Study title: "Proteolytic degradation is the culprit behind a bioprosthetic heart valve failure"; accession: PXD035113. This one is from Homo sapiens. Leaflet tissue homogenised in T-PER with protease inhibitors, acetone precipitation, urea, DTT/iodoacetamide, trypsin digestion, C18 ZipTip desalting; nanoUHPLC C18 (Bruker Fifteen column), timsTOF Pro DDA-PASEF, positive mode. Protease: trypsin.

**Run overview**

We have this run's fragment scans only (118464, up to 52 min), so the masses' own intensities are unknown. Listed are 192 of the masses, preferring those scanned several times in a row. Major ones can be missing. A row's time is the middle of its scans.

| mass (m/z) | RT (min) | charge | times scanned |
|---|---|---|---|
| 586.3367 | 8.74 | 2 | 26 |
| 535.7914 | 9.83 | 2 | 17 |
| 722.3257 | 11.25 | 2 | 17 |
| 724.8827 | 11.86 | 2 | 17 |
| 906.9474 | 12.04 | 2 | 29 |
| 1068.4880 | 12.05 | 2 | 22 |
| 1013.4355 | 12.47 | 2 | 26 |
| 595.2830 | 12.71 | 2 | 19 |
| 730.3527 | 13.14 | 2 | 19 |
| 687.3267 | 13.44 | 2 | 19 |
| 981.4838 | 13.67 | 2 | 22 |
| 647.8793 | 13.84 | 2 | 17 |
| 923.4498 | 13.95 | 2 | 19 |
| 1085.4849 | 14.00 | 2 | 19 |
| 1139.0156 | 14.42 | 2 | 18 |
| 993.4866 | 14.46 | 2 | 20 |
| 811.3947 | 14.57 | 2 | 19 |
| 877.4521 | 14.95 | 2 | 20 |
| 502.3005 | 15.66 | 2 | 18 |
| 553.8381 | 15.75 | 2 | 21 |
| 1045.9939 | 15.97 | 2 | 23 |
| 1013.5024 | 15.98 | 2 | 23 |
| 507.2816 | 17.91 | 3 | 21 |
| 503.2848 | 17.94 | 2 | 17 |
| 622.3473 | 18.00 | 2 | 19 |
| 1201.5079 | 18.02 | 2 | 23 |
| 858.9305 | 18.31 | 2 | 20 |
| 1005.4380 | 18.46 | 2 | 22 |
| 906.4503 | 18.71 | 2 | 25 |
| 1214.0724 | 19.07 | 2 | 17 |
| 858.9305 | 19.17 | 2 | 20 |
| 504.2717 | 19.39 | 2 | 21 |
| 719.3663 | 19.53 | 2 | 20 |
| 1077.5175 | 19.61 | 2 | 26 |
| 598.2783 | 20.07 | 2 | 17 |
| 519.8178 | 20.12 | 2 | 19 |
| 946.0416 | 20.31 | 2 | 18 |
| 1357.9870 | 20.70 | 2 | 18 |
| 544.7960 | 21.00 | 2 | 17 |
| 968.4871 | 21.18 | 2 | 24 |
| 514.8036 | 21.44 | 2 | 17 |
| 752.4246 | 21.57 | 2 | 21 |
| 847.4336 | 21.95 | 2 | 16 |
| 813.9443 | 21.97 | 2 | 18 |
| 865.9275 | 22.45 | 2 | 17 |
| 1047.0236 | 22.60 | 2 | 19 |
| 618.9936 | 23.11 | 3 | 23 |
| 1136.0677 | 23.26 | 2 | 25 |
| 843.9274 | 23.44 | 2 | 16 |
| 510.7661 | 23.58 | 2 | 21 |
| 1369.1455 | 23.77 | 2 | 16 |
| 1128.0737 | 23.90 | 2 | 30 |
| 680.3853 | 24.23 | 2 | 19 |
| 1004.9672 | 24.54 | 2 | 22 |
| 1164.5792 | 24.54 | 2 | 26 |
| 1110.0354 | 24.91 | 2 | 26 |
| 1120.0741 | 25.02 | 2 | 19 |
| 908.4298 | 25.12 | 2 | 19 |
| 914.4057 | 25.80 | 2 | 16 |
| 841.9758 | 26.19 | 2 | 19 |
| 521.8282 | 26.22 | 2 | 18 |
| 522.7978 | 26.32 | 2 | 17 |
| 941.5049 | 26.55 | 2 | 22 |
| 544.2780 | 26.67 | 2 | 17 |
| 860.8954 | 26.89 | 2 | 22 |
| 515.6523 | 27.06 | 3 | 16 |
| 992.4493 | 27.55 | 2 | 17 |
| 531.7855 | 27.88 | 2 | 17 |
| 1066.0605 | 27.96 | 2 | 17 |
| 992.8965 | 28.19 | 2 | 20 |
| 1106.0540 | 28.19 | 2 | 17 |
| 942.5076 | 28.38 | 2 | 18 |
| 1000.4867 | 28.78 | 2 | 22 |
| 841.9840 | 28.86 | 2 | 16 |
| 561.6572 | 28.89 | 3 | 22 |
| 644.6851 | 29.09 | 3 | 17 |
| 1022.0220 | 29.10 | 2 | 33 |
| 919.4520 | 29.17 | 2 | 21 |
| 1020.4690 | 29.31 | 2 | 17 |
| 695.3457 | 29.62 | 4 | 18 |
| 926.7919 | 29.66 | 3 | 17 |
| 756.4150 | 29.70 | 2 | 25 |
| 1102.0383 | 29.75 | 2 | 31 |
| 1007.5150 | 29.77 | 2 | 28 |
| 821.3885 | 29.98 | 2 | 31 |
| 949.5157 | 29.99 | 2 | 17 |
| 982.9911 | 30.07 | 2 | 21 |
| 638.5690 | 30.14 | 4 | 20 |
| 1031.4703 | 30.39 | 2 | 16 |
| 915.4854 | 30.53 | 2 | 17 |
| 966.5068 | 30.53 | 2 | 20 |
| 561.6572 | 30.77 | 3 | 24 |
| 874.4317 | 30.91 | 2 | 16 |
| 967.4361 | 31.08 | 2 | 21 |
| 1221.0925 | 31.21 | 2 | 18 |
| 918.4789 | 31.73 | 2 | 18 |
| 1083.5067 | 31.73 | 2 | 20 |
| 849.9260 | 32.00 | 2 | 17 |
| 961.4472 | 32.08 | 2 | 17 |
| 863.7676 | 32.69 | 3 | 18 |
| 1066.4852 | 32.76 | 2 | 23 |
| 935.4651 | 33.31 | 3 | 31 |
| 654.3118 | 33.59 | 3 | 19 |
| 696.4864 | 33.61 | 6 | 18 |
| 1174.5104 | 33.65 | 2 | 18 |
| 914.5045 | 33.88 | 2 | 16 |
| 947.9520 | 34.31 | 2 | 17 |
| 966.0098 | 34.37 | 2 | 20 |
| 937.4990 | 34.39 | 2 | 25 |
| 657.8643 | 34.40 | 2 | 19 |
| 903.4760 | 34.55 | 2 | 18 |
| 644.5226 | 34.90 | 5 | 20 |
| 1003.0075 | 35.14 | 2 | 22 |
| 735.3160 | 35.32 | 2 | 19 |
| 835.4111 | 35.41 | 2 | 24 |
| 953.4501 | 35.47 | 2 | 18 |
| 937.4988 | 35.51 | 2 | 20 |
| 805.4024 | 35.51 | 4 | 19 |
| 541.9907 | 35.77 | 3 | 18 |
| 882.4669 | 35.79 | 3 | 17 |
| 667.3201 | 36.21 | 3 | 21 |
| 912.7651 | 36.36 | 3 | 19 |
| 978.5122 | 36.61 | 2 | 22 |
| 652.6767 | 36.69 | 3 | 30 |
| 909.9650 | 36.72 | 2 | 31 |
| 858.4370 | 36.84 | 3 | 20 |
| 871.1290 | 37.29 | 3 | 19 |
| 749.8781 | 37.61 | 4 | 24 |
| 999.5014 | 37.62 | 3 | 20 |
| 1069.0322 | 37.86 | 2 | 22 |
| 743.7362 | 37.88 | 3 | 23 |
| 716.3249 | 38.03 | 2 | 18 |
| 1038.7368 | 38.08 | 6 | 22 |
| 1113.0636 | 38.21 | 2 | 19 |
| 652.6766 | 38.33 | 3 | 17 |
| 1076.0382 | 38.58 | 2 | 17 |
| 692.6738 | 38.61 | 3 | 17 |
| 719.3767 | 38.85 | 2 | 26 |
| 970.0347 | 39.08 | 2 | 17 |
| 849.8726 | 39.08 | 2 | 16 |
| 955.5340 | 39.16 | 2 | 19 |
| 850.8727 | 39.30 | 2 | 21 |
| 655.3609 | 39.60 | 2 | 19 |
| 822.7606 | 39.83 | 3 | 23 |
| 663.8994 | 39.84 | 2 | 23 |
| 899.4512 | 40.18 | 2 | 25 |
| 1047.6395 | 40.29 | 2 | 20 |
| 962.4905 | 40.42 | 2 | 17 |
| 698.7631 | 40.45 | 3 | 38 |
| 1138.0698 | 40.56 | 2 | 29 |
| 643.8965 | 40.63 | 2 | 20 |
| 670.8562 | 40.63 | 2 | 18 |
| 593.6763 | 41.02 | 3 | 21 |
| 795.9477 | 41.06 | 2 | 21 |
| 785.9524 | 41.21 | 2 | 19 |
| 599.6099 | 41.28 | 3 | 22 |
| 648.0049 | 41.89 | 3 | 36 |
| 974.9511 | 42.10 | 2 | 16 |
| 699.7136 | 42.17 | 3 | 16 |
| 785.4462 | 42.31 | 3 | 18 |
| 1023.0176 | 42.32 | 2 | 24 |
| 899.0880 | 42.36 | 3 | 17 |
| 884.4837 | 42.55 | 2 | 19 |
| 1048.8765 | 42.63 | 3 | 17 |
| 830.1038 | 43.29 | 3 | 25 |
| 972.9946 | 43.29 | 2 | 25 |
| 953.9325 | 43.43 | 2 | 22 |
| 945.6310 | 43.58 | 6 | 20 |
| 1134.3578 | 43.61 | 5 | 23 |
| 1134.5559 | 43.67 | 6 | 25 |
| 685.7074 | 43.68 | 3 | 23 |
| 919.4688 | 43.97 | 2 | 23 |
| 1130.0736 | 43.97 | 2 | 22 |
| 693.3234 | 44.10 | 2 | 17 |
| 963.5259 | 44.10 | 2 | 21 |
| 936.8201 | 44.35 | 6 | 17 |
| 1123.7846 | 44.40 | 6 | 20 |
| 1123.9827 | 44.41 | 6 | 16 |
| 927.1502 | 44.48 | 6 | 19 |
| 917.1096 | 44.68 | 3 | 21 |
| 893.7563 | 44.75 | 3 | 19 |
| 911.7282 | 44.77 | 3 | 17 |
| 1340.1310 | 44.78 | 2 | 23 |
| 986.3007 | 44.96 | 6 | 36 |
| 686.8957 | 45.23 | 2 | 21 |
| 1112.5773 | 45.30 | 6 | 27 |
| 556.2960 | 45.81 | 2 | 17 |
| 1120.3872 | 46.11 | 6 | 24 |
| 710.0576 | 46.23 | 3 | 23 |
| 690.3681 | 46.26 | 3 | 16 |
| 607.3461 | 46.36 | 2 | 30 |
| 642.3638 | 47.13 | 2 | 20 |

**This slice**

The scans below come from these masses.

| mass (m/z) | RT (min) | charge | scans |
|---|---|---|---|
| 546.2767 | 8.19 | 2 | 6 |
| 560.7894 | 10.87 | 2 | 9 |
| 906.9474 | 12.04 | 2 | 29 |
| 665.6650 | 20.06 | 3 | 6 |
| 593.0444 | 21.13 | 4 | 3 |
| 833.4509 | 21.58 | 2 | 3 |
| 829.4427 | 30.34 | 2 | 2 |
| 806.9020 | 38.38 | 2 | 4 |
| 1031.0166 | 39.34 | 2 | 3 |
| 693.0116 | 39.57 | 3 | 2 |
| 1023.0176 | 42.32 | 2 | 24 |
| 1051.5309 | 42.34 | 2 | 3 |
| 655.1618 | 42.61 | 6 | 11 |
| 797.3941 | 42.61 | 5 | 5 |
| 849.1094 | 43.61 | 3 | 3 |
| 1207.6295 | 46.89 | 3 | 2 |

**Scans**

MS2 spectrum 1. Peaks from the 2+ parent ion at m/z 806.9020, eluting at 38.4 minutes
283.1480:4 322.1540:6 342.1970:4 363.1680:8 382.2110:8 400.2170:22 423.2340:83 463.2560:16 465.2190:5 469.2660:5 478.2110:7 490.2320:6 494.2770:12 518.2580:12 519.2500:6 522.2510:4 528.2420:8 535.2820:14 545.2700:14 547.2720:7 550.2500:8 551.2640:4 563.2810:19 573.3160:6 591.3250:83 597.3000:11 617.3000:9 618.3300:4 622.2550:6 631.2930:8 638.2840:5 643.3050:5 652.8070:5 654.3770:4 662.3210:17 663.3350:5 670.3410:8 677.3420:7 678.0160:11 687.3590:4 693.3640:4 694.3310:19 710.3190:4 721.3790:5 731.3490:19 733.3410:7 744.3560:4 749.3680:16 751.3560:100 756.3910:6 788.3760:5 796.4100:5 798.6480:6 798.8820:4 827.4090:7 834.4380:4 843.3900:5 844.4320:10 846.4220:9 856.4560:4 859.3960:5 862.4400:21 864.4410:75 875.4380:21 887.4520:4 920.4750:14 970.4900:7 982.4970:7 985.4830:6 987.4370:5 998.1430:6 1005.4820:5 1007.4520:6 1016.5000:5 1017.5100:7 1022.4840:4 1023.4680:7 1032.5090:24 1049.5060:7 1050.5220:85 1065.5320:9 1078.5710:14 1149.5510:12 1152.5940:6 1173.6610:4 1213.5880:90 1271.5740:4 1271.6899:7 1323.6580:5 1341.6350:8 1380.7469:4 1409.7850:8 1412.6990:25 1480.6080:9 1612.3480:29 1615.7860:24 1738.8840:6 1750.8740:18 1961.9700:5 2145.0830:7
Assignments: y4 at 423.2340; y5 at 494.2770; y6 at 591.3250; y7 at 694.3310; y8 at 751.3560; y9 at 864.4410; y10 at 1050.5220; y11 at 1213.5880; y12 at 1341.6350; y13 at 1412.6990; b4 at 400.2170; b5 at 563.2810; b6 at 749.3680; b7 at 862.4400; b9 at 1022.4840; b4-H2O at 382.2110; b5-H2O at 545.2700; b6-H2O at 731.3490; b7-H2O at 844.4320; int(AQY) at 363.1680; int(QYW) at 478.2110
Matches: {"SIAQYWLGCPAPGHL": 0.99}

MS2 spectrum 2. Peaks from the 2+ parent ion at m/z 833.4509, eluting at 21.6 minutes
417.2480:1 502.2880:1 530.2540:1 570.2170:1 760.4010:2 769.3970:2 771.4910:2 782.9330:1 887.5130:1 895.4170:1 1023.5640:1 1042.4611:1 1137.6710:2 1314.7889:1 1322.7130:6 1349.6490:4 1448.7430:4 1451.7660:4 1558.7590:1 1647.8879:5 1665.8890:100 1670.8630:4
Assignments: y7 at 771.4910; y9 at 1023.5640; y12 at 1322.7130; y13 at 1451.7660; y14++ at 782.9330; b5 at 530.2540; b8 at 895.4170; b13 at 1448.7430; b14++ at 760.4010; prec at 1665.8890
Matches: {"TLEGELHDLRGQVAK": 0.99}

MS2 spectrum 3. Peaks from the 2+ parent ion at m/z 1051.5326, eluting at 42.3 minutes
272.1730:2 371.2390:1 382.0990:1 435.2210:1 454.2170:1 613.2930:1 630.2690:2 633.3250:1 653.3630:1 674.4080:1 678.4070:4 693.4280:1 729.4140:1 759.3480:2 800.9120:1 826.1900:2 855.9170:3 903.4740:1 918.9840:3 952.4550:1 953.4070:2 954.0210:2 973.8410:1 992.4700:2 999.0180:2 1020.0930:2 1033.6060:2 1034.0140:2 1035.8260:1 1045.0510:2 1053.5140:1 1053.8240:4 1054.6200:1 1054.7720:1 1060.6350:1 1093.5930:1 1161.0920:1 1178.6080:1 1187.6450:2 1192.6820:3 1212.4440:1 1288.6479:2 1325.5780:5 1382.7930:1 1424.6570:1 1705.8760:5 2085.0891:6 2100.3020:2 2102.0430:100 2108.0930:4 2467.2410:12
Assignments: y2 at 272.1730; y3 at 371.2390; y5 at 678.4070; b10 at 1325.5780; b11 at 1424.6570; y15-H2O++ at 999.0180
Matches: {"SYFPESWLWEVH[+57.0215]LVPR": 0.40}

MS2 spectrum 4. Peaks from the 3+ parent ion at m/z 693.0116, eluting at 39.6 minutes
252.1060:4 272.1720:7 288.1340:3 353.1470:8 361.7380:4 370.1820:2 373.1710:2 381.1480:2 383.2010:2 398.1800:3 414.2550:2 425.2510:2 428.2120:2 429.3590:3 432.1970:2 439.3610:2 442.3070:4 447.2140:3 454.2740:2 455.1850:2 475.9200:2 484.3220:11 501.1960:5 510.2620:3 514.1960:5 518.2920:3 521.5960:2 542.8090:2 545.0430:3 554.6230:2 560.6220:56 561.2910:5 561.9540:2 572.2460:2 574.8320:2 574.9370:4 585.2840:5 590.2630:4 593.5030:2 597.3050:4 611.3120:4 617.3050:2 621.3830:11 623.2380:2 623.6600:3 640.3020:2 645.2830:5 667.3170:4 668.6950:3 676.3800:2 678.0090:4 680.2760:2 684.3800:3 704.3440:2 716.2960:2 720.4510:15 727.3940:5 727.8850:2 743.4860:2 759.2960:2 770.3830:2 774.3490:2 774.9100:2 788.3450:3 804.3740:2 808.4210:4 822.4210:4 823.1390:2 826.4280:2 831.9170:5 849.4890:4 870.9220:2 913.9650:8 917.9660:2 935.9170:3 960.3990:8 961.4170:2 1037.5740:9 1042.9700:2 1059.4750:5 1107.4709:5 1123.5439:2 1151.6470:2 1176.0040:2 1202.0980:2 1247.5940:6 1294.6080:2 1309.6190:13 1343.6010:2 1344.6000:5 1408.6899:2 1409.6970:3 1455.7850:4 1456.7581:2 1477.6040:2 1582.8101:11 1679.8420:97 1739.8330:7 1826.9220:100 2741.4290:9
Assignments: y2 at 272.1720; y4 at 484.3220; y5 at 621.3830; y6 at 720.4510; y7 at 849.4890; y7++ at 425.2510; y8++ at 518.2920; y9++ at 574.8320; y12 at 1582.8101; y13 at 1679.8420; y13+++ at 560.6220; y14 at 1826.9220; y14++ at 913.9650; y13-NH3++ at 831.9170; b12-H2O++ at 788.3450; int(PESW[+31.9898]L) at 645.2830
Matches: {"SYFPESW[+31.9898]LWEVHLVPR": 0.85}

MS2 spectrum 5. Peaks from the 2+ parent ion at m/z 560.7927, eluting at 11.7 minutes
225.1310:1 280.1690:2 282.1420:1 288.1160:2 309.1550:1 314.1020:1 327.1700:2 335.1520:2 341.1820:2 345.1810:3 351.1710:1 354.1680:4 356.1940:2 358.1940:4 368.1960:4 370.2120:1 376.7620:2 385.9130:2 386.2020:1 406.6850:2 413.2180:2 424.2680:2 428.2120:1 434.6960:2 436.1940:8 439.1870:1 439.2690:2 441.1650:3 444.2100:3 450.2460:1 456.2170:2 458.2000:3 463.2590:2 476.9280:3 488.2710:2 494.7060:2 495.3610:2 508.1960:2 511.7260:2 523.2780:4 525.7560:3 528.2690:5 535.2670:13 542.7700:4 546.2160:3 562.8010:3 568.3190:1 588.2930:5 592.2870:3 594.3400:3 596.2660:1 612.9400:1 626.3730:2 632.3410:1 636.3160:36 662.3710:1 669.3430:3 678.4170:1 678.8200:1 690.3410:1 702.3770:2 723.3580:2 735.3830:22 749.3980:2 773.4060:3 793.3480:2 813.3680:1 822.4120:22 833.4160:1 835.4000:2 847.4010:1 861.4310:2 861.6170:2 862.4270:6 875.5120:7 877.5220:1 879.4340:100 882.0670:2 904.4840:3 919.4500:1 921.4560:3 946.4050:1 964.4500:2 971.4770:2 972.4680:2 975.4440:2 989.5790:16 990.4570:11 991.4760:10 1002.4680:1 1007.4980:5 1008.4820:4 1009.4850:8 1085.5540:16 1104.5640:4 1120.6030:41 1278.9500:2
Assignments: y2 at 335.1520; y3 at 436.1940; y4 at 535.2670; y5 at 636.3160; y6 at 735.3830; y6++ at 368.1960; y7 at 822.4120; y8 at 879.4340; y9 at 1007.4980; b4 at 386.2020; y8-H2O at 861.4310; y9-NH3 at 990.4570; b3-NH3 at 282.1420; b6-H2O at 568.3190
Matches: {"LQGSVTVTC[+57.0215]R": 0.99}

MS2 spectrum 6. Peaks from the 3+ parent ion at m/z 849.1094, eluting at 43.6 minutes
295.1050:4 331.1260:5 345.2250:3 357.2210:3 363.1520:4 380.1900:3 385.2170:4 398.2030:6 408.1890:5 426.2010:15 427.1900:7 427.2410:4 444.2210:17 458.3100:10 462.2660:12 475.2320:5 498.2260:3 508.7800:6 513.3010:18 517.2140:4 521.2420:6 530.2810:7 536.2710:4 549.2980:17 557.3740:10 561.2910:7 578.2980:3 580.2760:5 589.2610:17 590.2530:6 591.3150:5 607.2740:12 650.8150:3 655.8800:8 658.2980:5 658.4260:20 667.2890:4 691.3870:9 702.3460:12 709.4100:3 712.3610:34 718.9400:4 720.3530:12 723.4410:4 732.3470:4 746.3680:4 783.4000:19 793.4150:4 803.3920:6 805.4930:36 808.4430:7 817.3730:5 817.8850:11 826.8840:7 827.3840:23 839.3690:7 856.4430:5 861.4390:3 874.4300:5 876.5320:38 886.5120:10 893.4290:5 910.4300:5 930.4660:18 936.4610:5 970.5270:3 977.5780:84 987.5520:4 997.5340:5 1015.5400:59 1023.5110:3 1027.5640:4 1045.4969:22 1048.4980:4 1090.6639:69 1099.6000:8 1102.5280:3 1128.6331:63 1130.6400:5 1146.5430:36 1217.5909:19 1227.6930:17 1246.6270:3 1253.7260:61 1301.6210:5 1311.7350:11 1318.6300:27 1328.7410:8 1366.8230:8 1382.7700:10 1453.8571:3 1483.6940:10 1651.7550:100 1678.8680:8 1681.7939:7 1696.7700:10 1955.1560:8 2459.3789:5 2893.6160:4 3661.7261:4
Assignments: y4 at 462.2660; y5 at 549.2980; y6 at 712.3610; y7 at 783.4000; y8 at 930.4660; y9 at 1045.4969; y10 at 1146.5430; y11 at 1217.5909; y12 at 1318.6300; b4 at 513.3010; b6 at 723.4410; b7 at 886.5120; b8 at 1015.5400; b9 at 1128.6331; b10 at 1227.6930; b11 at 1328.7410; b14++ at 808.4430; y3-H2O at 357.2210; y12-NH3 at 1301.6210; y12-H2O++ at 650.8150; b8-H2O at 997.5340; b11-NH3 at 1311.7350; b11-H2O++ at 655.8800; b12-NH3 at 1382.7700; b12-H2O++ at 691.3870; a8 at 987.5520
Matches: {"[+57.0215]-VKVEPLYELVTATDFAYSSTVR": 0.40, "VK[+57.0215]VEPLYELVTATDFAYSSTVR": 0.20, "VKVE[+57.0215]PLYELVTATDFAYSSTVR": 0.10}
Same sequence; the site is what is uncertain.

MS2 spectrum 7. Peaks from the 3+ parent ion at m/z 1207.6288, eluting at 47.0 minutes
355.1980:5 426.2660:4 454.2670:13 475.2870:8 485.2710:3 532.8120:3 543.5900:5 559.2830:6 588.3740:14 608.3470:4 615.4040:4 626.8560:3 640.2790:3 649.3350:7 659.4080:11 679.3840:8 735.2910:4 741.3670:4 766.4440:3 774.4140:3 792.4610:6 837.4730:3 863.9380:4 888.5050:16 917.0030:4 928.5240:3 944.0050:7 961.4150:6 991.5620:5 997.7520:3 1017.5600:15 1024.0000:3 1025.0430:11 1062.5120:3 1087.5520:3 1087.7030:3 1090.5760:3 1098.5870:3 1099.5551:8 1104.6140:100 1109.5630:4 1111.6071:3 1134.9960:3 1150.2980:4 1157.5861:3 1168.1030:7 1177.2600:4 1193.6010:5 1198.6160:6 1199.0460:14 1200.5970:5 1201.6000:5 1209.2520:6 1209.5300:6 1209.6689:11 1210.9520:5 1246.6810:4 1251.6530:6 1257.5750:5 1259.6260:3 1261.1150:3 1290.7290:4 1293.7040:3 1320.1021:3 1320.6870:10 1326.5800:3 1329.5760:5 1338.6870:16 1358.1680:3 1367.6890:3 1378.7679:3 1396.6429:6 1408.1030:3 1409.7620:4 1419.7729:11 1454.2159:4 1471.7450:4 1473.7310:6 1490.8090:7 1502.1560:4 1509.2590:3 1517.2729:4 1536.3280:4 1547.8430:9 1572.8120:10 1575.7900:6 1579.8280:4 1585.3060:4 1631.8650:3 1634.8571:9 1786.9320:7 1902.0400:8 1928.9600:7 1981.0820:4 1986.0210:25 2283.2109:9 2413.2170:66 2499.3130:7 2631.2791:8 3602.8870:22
Assignments: y4 at 475.2870; y5 at 588.3740; y6 at 659.4080; y9 at 888.5050; y10 at 1017.5600; y12 at 1251.6530; y13 at 1338.6870; y15 at 1572.8120; y29++ at 1471.7450; b4 at 355.1980; b5 at 454.2670; b7 at 608.3470; b8 at 679.3840; b9 at 792.4610; b12 at 991.5620; b14 at 1290.7290; b15 at 1419.7729; b16 at 1490.8090; b17 at 1547.8430; b18 at 1634.8571; b21 at 1902.0400; b24 at 2283.2109; y11-NH3 at 1087.5520; y13-H2O at 1320.6870; y23-NH3++ at 1157.5861; y32-NH3++ at 1575.7900; b26-H2O at 2499.3130; prec-H2O+++ at 1201.6000; int(PVAFYA) at 649.3350
Matches: {"VTGPVPGALGAALWEAGSPVAFYASFSEGTAALQTVK": 0.99}

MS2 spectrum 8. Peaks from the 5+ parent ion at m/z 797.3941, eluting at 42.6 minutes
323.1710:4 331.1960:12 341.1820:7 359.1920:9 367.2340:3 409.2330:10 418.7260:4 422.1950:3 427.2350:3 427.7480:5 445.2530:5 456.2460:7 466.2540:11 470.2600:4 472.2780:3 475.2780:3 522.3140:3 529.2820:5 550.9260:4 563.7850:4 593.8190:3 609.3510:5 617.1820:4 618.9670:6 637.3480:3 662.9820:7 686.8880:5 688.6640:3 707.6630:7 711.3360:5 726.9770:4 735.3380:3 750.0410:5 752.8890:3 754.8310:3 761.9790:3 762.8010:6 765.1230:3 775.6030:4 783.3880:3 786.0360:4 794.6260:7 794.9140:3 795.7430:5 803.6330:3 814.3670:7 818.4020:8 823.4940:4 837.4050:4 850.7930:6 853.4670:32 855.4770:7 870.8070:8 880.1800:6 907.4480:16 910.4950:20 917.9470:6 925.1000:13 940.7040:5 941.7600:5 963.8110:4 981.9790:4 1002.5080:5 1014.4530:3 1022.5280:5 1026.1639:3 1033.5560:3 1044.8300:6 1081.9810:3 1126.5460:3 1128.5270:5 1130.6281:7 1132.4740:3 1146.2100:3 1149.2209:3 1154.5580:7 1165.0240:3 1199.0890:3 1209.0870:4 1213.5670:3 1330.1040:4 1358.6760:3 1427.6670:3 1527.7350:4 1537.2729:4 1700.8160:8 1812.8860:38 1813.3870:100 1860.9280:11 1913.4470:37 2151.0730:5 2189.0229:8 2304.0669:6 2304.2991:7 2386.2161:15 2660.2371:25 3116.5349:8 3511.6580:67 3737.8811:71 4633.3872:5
Assignments: none made
Matches: no confident match

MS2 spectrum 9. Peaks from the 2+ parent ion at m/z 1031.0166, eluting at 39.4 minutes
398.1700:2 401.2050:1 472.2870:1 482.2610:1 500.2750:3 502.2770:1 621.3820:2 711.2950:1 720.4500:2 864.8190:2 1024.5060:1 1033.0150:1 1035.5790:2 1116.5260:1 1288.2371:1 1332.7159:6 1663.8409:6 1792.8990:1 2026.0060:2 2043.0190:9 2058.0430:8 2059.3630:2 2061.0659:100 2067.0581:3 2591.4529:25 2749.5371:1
Assignments: y5 at 621.3820; y6 at 720.4500; y8 at 1035.5790; y13 at 1663.8409; b3 at 398.1700; b6 at 711.2950; y10-H2O at 1332.7159; y14-H2O at 1792.8990
Matches: {"SYFPESW[+15.9949]LWEVHLVPR": 0.35}

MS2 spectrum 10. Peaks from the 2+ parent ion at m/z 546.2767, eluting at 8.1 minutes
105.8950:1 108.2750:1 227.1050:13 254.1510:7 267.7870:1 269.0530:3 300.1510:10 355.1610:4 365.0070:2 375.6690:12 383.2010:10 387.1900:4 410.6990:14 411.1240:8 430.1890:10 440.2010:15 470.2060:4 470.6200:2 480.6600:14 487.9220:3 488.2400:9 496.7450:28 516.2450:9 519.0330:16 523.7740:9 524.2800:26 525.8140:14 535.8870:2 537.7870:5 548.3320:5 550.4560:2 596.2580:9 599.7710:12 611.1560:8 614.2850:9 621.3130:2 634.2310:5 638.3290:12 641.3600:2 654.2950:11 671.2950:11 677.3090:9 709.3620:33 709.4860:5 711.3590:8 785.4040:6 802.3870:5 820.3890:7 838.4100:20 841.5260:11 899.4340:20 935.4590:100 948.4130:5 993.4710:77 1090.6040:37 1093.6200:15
Assignments: y5 at 709.3620; y6 at 838.4100; y7 at 935.4590; b3 at 383.2010; y6-H2O at 820.3890; y6-H2O++ at 410.6990; b7-H2O at 899.4340
Matches: {"RPEYLEER": 0.80}

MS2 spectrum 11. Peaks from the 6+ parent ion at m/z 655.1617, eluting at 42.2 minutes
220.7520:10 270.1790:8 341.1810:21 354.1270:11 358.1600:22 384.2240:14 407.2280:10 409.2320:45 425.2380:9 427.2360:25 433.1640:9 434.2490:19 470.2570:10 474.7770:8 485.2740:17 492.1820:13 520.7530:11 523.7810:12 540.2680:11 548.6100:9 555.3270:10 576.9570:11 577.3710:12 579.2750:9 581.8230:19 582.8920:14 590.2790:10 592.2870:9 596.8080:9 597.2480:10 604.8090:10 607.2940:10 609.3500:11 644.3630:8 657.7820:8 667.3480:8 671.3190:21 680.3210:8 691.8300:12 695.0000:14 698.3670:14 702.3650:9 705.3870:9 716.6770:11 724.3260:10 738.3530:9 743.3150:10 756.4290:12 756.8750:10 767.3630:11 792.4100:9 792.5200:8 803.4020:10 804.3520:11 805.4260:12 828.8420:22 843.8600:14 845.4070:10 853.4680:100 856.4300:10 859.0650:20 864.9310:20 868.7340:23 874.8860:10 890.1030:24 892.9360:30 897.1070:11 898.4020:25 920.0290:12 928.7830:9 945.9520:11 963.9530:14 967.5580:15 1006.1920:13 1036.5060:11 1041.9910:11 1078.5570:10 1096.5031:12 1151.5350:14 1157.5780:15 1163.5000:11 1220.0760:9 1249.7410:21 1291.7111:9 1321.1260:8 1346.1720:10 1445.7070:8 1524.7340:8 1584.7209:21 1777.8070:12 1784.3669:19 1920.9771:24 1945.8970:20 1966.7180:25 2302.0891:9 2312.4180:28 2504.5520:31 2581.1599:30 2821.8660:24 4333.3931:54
Assignments: y3 at 409.2320; y5 at 609.3500; y6 at 756.4290; y7 at 853.4680; y7++ at 427.2360; y17++ at 1078.5570; y28++ at 1784.3669; y8-H2O++ at 474.7770; b4-H2O at 341.1810
Matches: {"ASSIIDELFQDRFFTREPQDTYHYLPFSLPHR": 0.60}

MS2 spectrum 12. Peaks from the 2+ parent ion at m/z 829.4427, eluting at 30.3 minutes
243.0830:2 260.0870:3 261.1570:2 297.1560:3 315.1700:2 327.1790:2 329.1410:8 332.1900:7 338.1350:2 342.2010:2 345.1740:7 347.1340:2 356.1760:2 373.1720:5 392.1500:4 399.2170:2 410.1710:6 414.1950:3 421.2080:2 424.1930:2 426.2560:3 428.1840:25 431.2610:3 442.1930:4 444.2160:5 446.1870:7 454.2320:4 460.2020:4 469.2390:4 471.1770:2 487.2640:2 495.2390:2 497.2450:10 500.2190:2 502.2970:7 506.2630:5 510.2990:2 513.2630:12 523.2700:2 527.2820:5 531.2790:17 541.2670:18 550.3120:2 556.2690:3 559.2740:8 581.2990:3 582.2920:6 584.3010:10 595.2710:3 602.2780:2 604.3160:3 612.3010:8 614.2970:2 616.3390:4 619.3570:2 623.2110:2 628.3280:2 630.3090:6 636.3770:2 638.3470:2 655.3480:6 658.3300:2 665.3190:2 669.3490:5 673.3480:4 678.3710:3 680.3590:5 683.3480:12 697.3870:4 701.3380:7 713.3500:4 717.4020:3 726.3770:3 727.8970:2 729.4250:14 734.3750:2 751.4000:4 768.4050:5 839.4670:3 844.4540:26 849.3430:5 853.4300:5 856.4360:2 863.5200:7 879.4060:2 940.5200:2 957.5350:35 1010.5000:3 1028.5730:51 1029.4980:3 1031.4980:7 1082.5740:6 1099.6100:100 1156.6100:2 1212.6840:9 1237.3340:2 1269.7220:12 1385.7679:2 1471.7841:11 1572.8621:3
Assignments: y2 at 261.1570; y3 at 332.1900; y4 at 431.2610; y5 at 502.2970; y6 at 616.3390; y7 at 729.4250; y8 at 844.4540; y9 at 957.5350; y10 at 1028.5730; y11 at 1099.6100; y11++ at 550.3120; y12 at 1212.6840; y13 at 1269.7220; y15 at 1471.7841; b5 at 446.1870; b6 at 559.2740; b7 at 630.3090; b8 at 701.3380; y3-NH3 at 315.1700; y9-NH3 at 940.5200; y11-NH3 at 1082.5740; b5-H2O at 428.1840; b6-H2O at 541.2670; b7-H2O at 612.3010; b8-H2O at 683.3480; a6 at 531.2790; a8 at 673.3480; int(SDG) at 260.0870; int(LDL) at 342.2010; int(SDGI) at 373.1720; int(DLNA) at 414.1950
Matches: {"SVSDGIAALDLNAVANK": 0.99}

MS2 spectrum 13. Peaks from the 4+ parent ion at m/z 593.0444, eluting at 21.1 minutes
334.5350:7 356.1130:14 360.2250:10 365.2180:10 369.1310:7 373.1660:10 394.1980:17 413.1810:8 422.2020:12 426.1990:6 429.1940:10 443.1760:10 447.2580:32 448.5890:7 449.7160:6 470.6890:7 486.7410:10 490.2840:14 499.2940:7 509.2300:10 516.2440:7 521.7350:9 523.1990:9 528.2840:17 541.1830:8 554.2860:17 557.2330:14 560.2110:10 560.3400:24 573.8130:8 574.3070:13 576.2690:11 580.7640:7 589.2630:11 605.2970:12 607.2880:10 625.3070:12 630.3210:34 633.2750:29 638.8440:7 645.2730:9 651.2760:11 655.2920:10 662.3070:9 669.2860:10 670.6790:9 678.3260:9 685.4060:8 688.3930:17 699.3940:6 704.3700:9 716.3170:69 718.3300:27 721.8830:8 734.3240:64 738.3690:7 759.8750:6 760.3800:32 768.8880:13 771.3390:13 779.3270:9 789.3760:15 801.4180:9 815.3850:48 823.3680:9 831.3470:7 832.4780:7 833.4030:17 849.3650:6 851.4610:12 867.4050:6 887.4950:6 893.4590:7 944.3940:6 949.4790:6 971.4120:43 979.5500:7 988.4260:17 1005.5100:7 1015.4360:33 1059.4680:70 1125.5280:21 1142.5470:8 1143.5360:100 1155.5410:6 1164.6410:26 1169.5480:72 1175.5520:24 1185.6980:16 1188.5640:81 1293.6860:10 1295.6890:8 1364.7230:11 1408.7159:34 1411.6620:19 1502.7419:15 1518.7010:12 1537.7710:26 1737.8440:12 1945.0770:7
Assignments: y3 at 360.2250; y4 at 447.2580; y5 at 560.3400; y6 at 688.3930; y7 at 851.4610; y8 at 979.5500; y8++ at 490.2840; y10 at 1164.6410; y11 at 1293.6860; y12 at 1408.7159; y13++ at 768.8880; b4 at 429.1940; b6 at 633.2750; b7 at 734.3240; b8 at 833.4030; b14 at 1518.7010; y10-H2O++ at 573.8130; y10-NH3++ at 574.3070; y13-H2O++ at 759.8750; y13-NH3++ at 760.3800; b7-H2O at 716.3170; b8-H2O at 815.3850; b10-NH3 at 1059.4680
Matches: {"AHYGGFTVQN[+0.9840]EANKYQISVNK": 0.60, "AHYGGFTVQ[+0.9840]NEANKYQISVNK": 0.35}
Same sequence; the site is what is uncertain.

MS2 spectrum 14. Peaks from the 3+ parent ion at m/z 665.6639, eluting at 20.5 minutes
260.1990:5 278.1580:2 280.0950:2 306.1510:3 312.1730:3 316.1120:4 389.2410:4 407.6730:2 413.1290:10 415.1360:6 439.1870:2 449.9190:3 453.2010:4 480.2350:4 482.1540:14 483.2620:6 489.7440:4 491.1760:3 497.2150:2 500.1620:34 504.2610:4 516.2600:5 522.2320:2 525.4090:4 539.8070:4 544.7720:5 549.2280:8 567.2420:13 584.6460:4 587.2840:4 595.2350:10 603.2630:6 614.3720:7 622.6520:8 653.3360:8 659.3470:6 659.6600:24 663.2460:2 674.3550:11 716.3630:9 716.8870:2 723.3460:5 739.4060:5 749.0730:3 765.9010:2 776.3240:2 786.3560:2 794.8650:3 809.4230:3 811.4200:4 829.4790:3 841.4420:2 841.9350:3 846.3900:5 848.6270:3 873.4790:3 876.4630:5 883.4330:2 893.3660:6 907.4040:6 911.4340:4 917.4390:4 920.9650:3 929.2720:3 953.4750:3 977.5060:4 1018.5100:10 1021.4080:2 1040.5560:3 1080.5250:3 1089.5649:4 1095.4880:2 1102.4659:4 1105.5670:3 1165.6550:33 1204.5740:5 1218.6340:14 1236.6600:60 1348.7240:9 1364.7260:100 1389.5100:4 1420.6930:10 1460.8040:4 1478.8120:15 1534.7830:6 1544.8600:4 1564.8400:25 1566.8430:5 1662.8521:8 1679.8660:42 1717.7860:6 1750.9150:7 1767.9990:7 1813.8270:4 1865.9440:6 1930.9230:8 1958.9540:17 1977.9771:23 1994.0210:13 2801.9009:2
Assignments: y2 at 260.1990; y3 at 389.2410; y4 at 504.2610; y7 at 809.4230; y8++ at 483.2620; y9++ at 539.8070; y10 at 1165.6550; y11 at 1236.6600; y12 at 1364.7260; y13++ at 739.4060; y14 at 1564.8400; y15 at 1679.8660; y16 at 1750.9150; y17 at 1865.9440; y17+++ at 622.6520; b3 at 316.1120; b13 at 1420.6930; y12-NH3++ at 674.3550; y13-NH3 at 1460.8040; y15-NH3 at 1662.8521; b4-H2O at 413.1290; b5-H2O at 500.1620; b15-H2O++ at 794.8650; b16-H2O at 1717.7860; prec-H2O+++ at 659.6600
Matches: {"EN[+0.9840]ADSLQASLRPHADELK": 0.90}

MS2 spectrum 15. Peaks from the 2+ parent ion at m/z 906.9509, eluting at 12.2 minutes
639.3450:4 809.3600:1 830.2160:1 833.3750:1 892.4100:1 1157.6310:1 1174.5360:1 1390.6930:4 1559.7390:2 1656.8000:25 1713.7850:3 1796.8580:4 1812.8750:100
Assignments: y7 at 639.3450; y18 at 1559.7390; y19 at 1656.8000; y20 at 1713.7850; b14 at 1174.5360; b10-NH3 at 833.3750; prec at 1812.8750
Matches: {"VGPP[+15.9949]GPSGNAGPP[+15.9949]GPP[+15.9949]GPAGK": 0.30}

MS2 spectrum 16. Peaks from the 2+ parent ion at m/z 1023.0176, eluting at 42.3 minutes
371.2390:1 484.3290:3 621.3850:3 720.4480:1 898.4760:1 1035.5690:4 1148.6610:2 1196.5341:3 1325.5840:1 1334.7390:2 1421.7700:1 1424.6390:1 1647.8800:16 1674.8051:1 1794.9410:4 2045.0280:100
Relative to scan 4, this peptide measures about 31.99 Da lighter. The peaks in common include scan 4's y4, y5 and y6. Moved by the same mass: that scan's y13 to 1647.8800, y14 to 1794.9410.
Assignments: y3 at 371.2390; y4 at 484.3290; y5 at 621.3850; y6 at 720.4480; y8 at 1035.5690; y9 at 1148.6610; y10 at 1334.7390; y11 at 1421.7700; y13 at 1647.8800; y14 at 1794.9410; b9 at 1196.5341; b10 at 1325.5840; b11 at 1424.6390; b13 at 1674.8051; prec at 2045.0280
Matches: {"SYFPESWLWEVHLVPR": 0.99}

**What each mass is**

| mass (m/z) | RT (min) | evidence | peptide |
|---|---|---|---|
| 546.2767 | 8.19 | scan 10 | RPEYLEER (uncertain) |
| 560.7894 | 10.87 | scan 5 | LQGSVTVTC[+57.0215]R |
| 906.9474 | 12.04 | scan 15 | VGPP[+15.9949]GPSGNAGPP[+15.9949]GPP[+15.9949]GPAGK (only a guess) |
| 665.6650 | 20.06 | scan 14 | EN[+0.9840]ADSLQASLRPHADELK |
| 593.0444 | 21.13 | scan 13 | AHYGGFTVQN[+0.9840]EANKYQISVNK (site uncertain) |
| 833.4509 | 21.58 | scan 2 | TLEGELHDLRGQVAK |
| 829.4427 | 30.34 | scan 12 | SVSDGIAALDLNAVANK |
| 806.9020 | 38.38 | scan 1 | SIAQYWLGCPAPGHL |
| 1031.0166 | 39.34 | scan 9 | SYFPESW[+15.9949]LWEVHLVPR (only a guess) |
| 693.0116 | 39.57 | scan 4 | SYFPESW[+31.9898]LWEVHLVPR |
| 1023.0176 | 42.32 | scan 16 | SYFPESWLWEVHLVPR |
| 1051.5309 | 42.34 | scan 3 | SYFPESWLWEVH[+57.0215]LVPR (only a guess) |
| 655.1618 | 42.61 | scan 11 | ASSIIDELFQDRFFTREPQDTYHYLPFSLPHR (uncertain) |
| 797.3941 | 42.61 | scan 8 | unknown |
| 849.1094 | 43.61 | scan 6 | [+57.0215]-VKVEPLYELVTATDFAYSSTVR (only a guess) |
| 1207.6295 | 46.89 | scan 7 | VTGPVPGALGAALWEAGSPVAFYASFSEGTAALQTVK |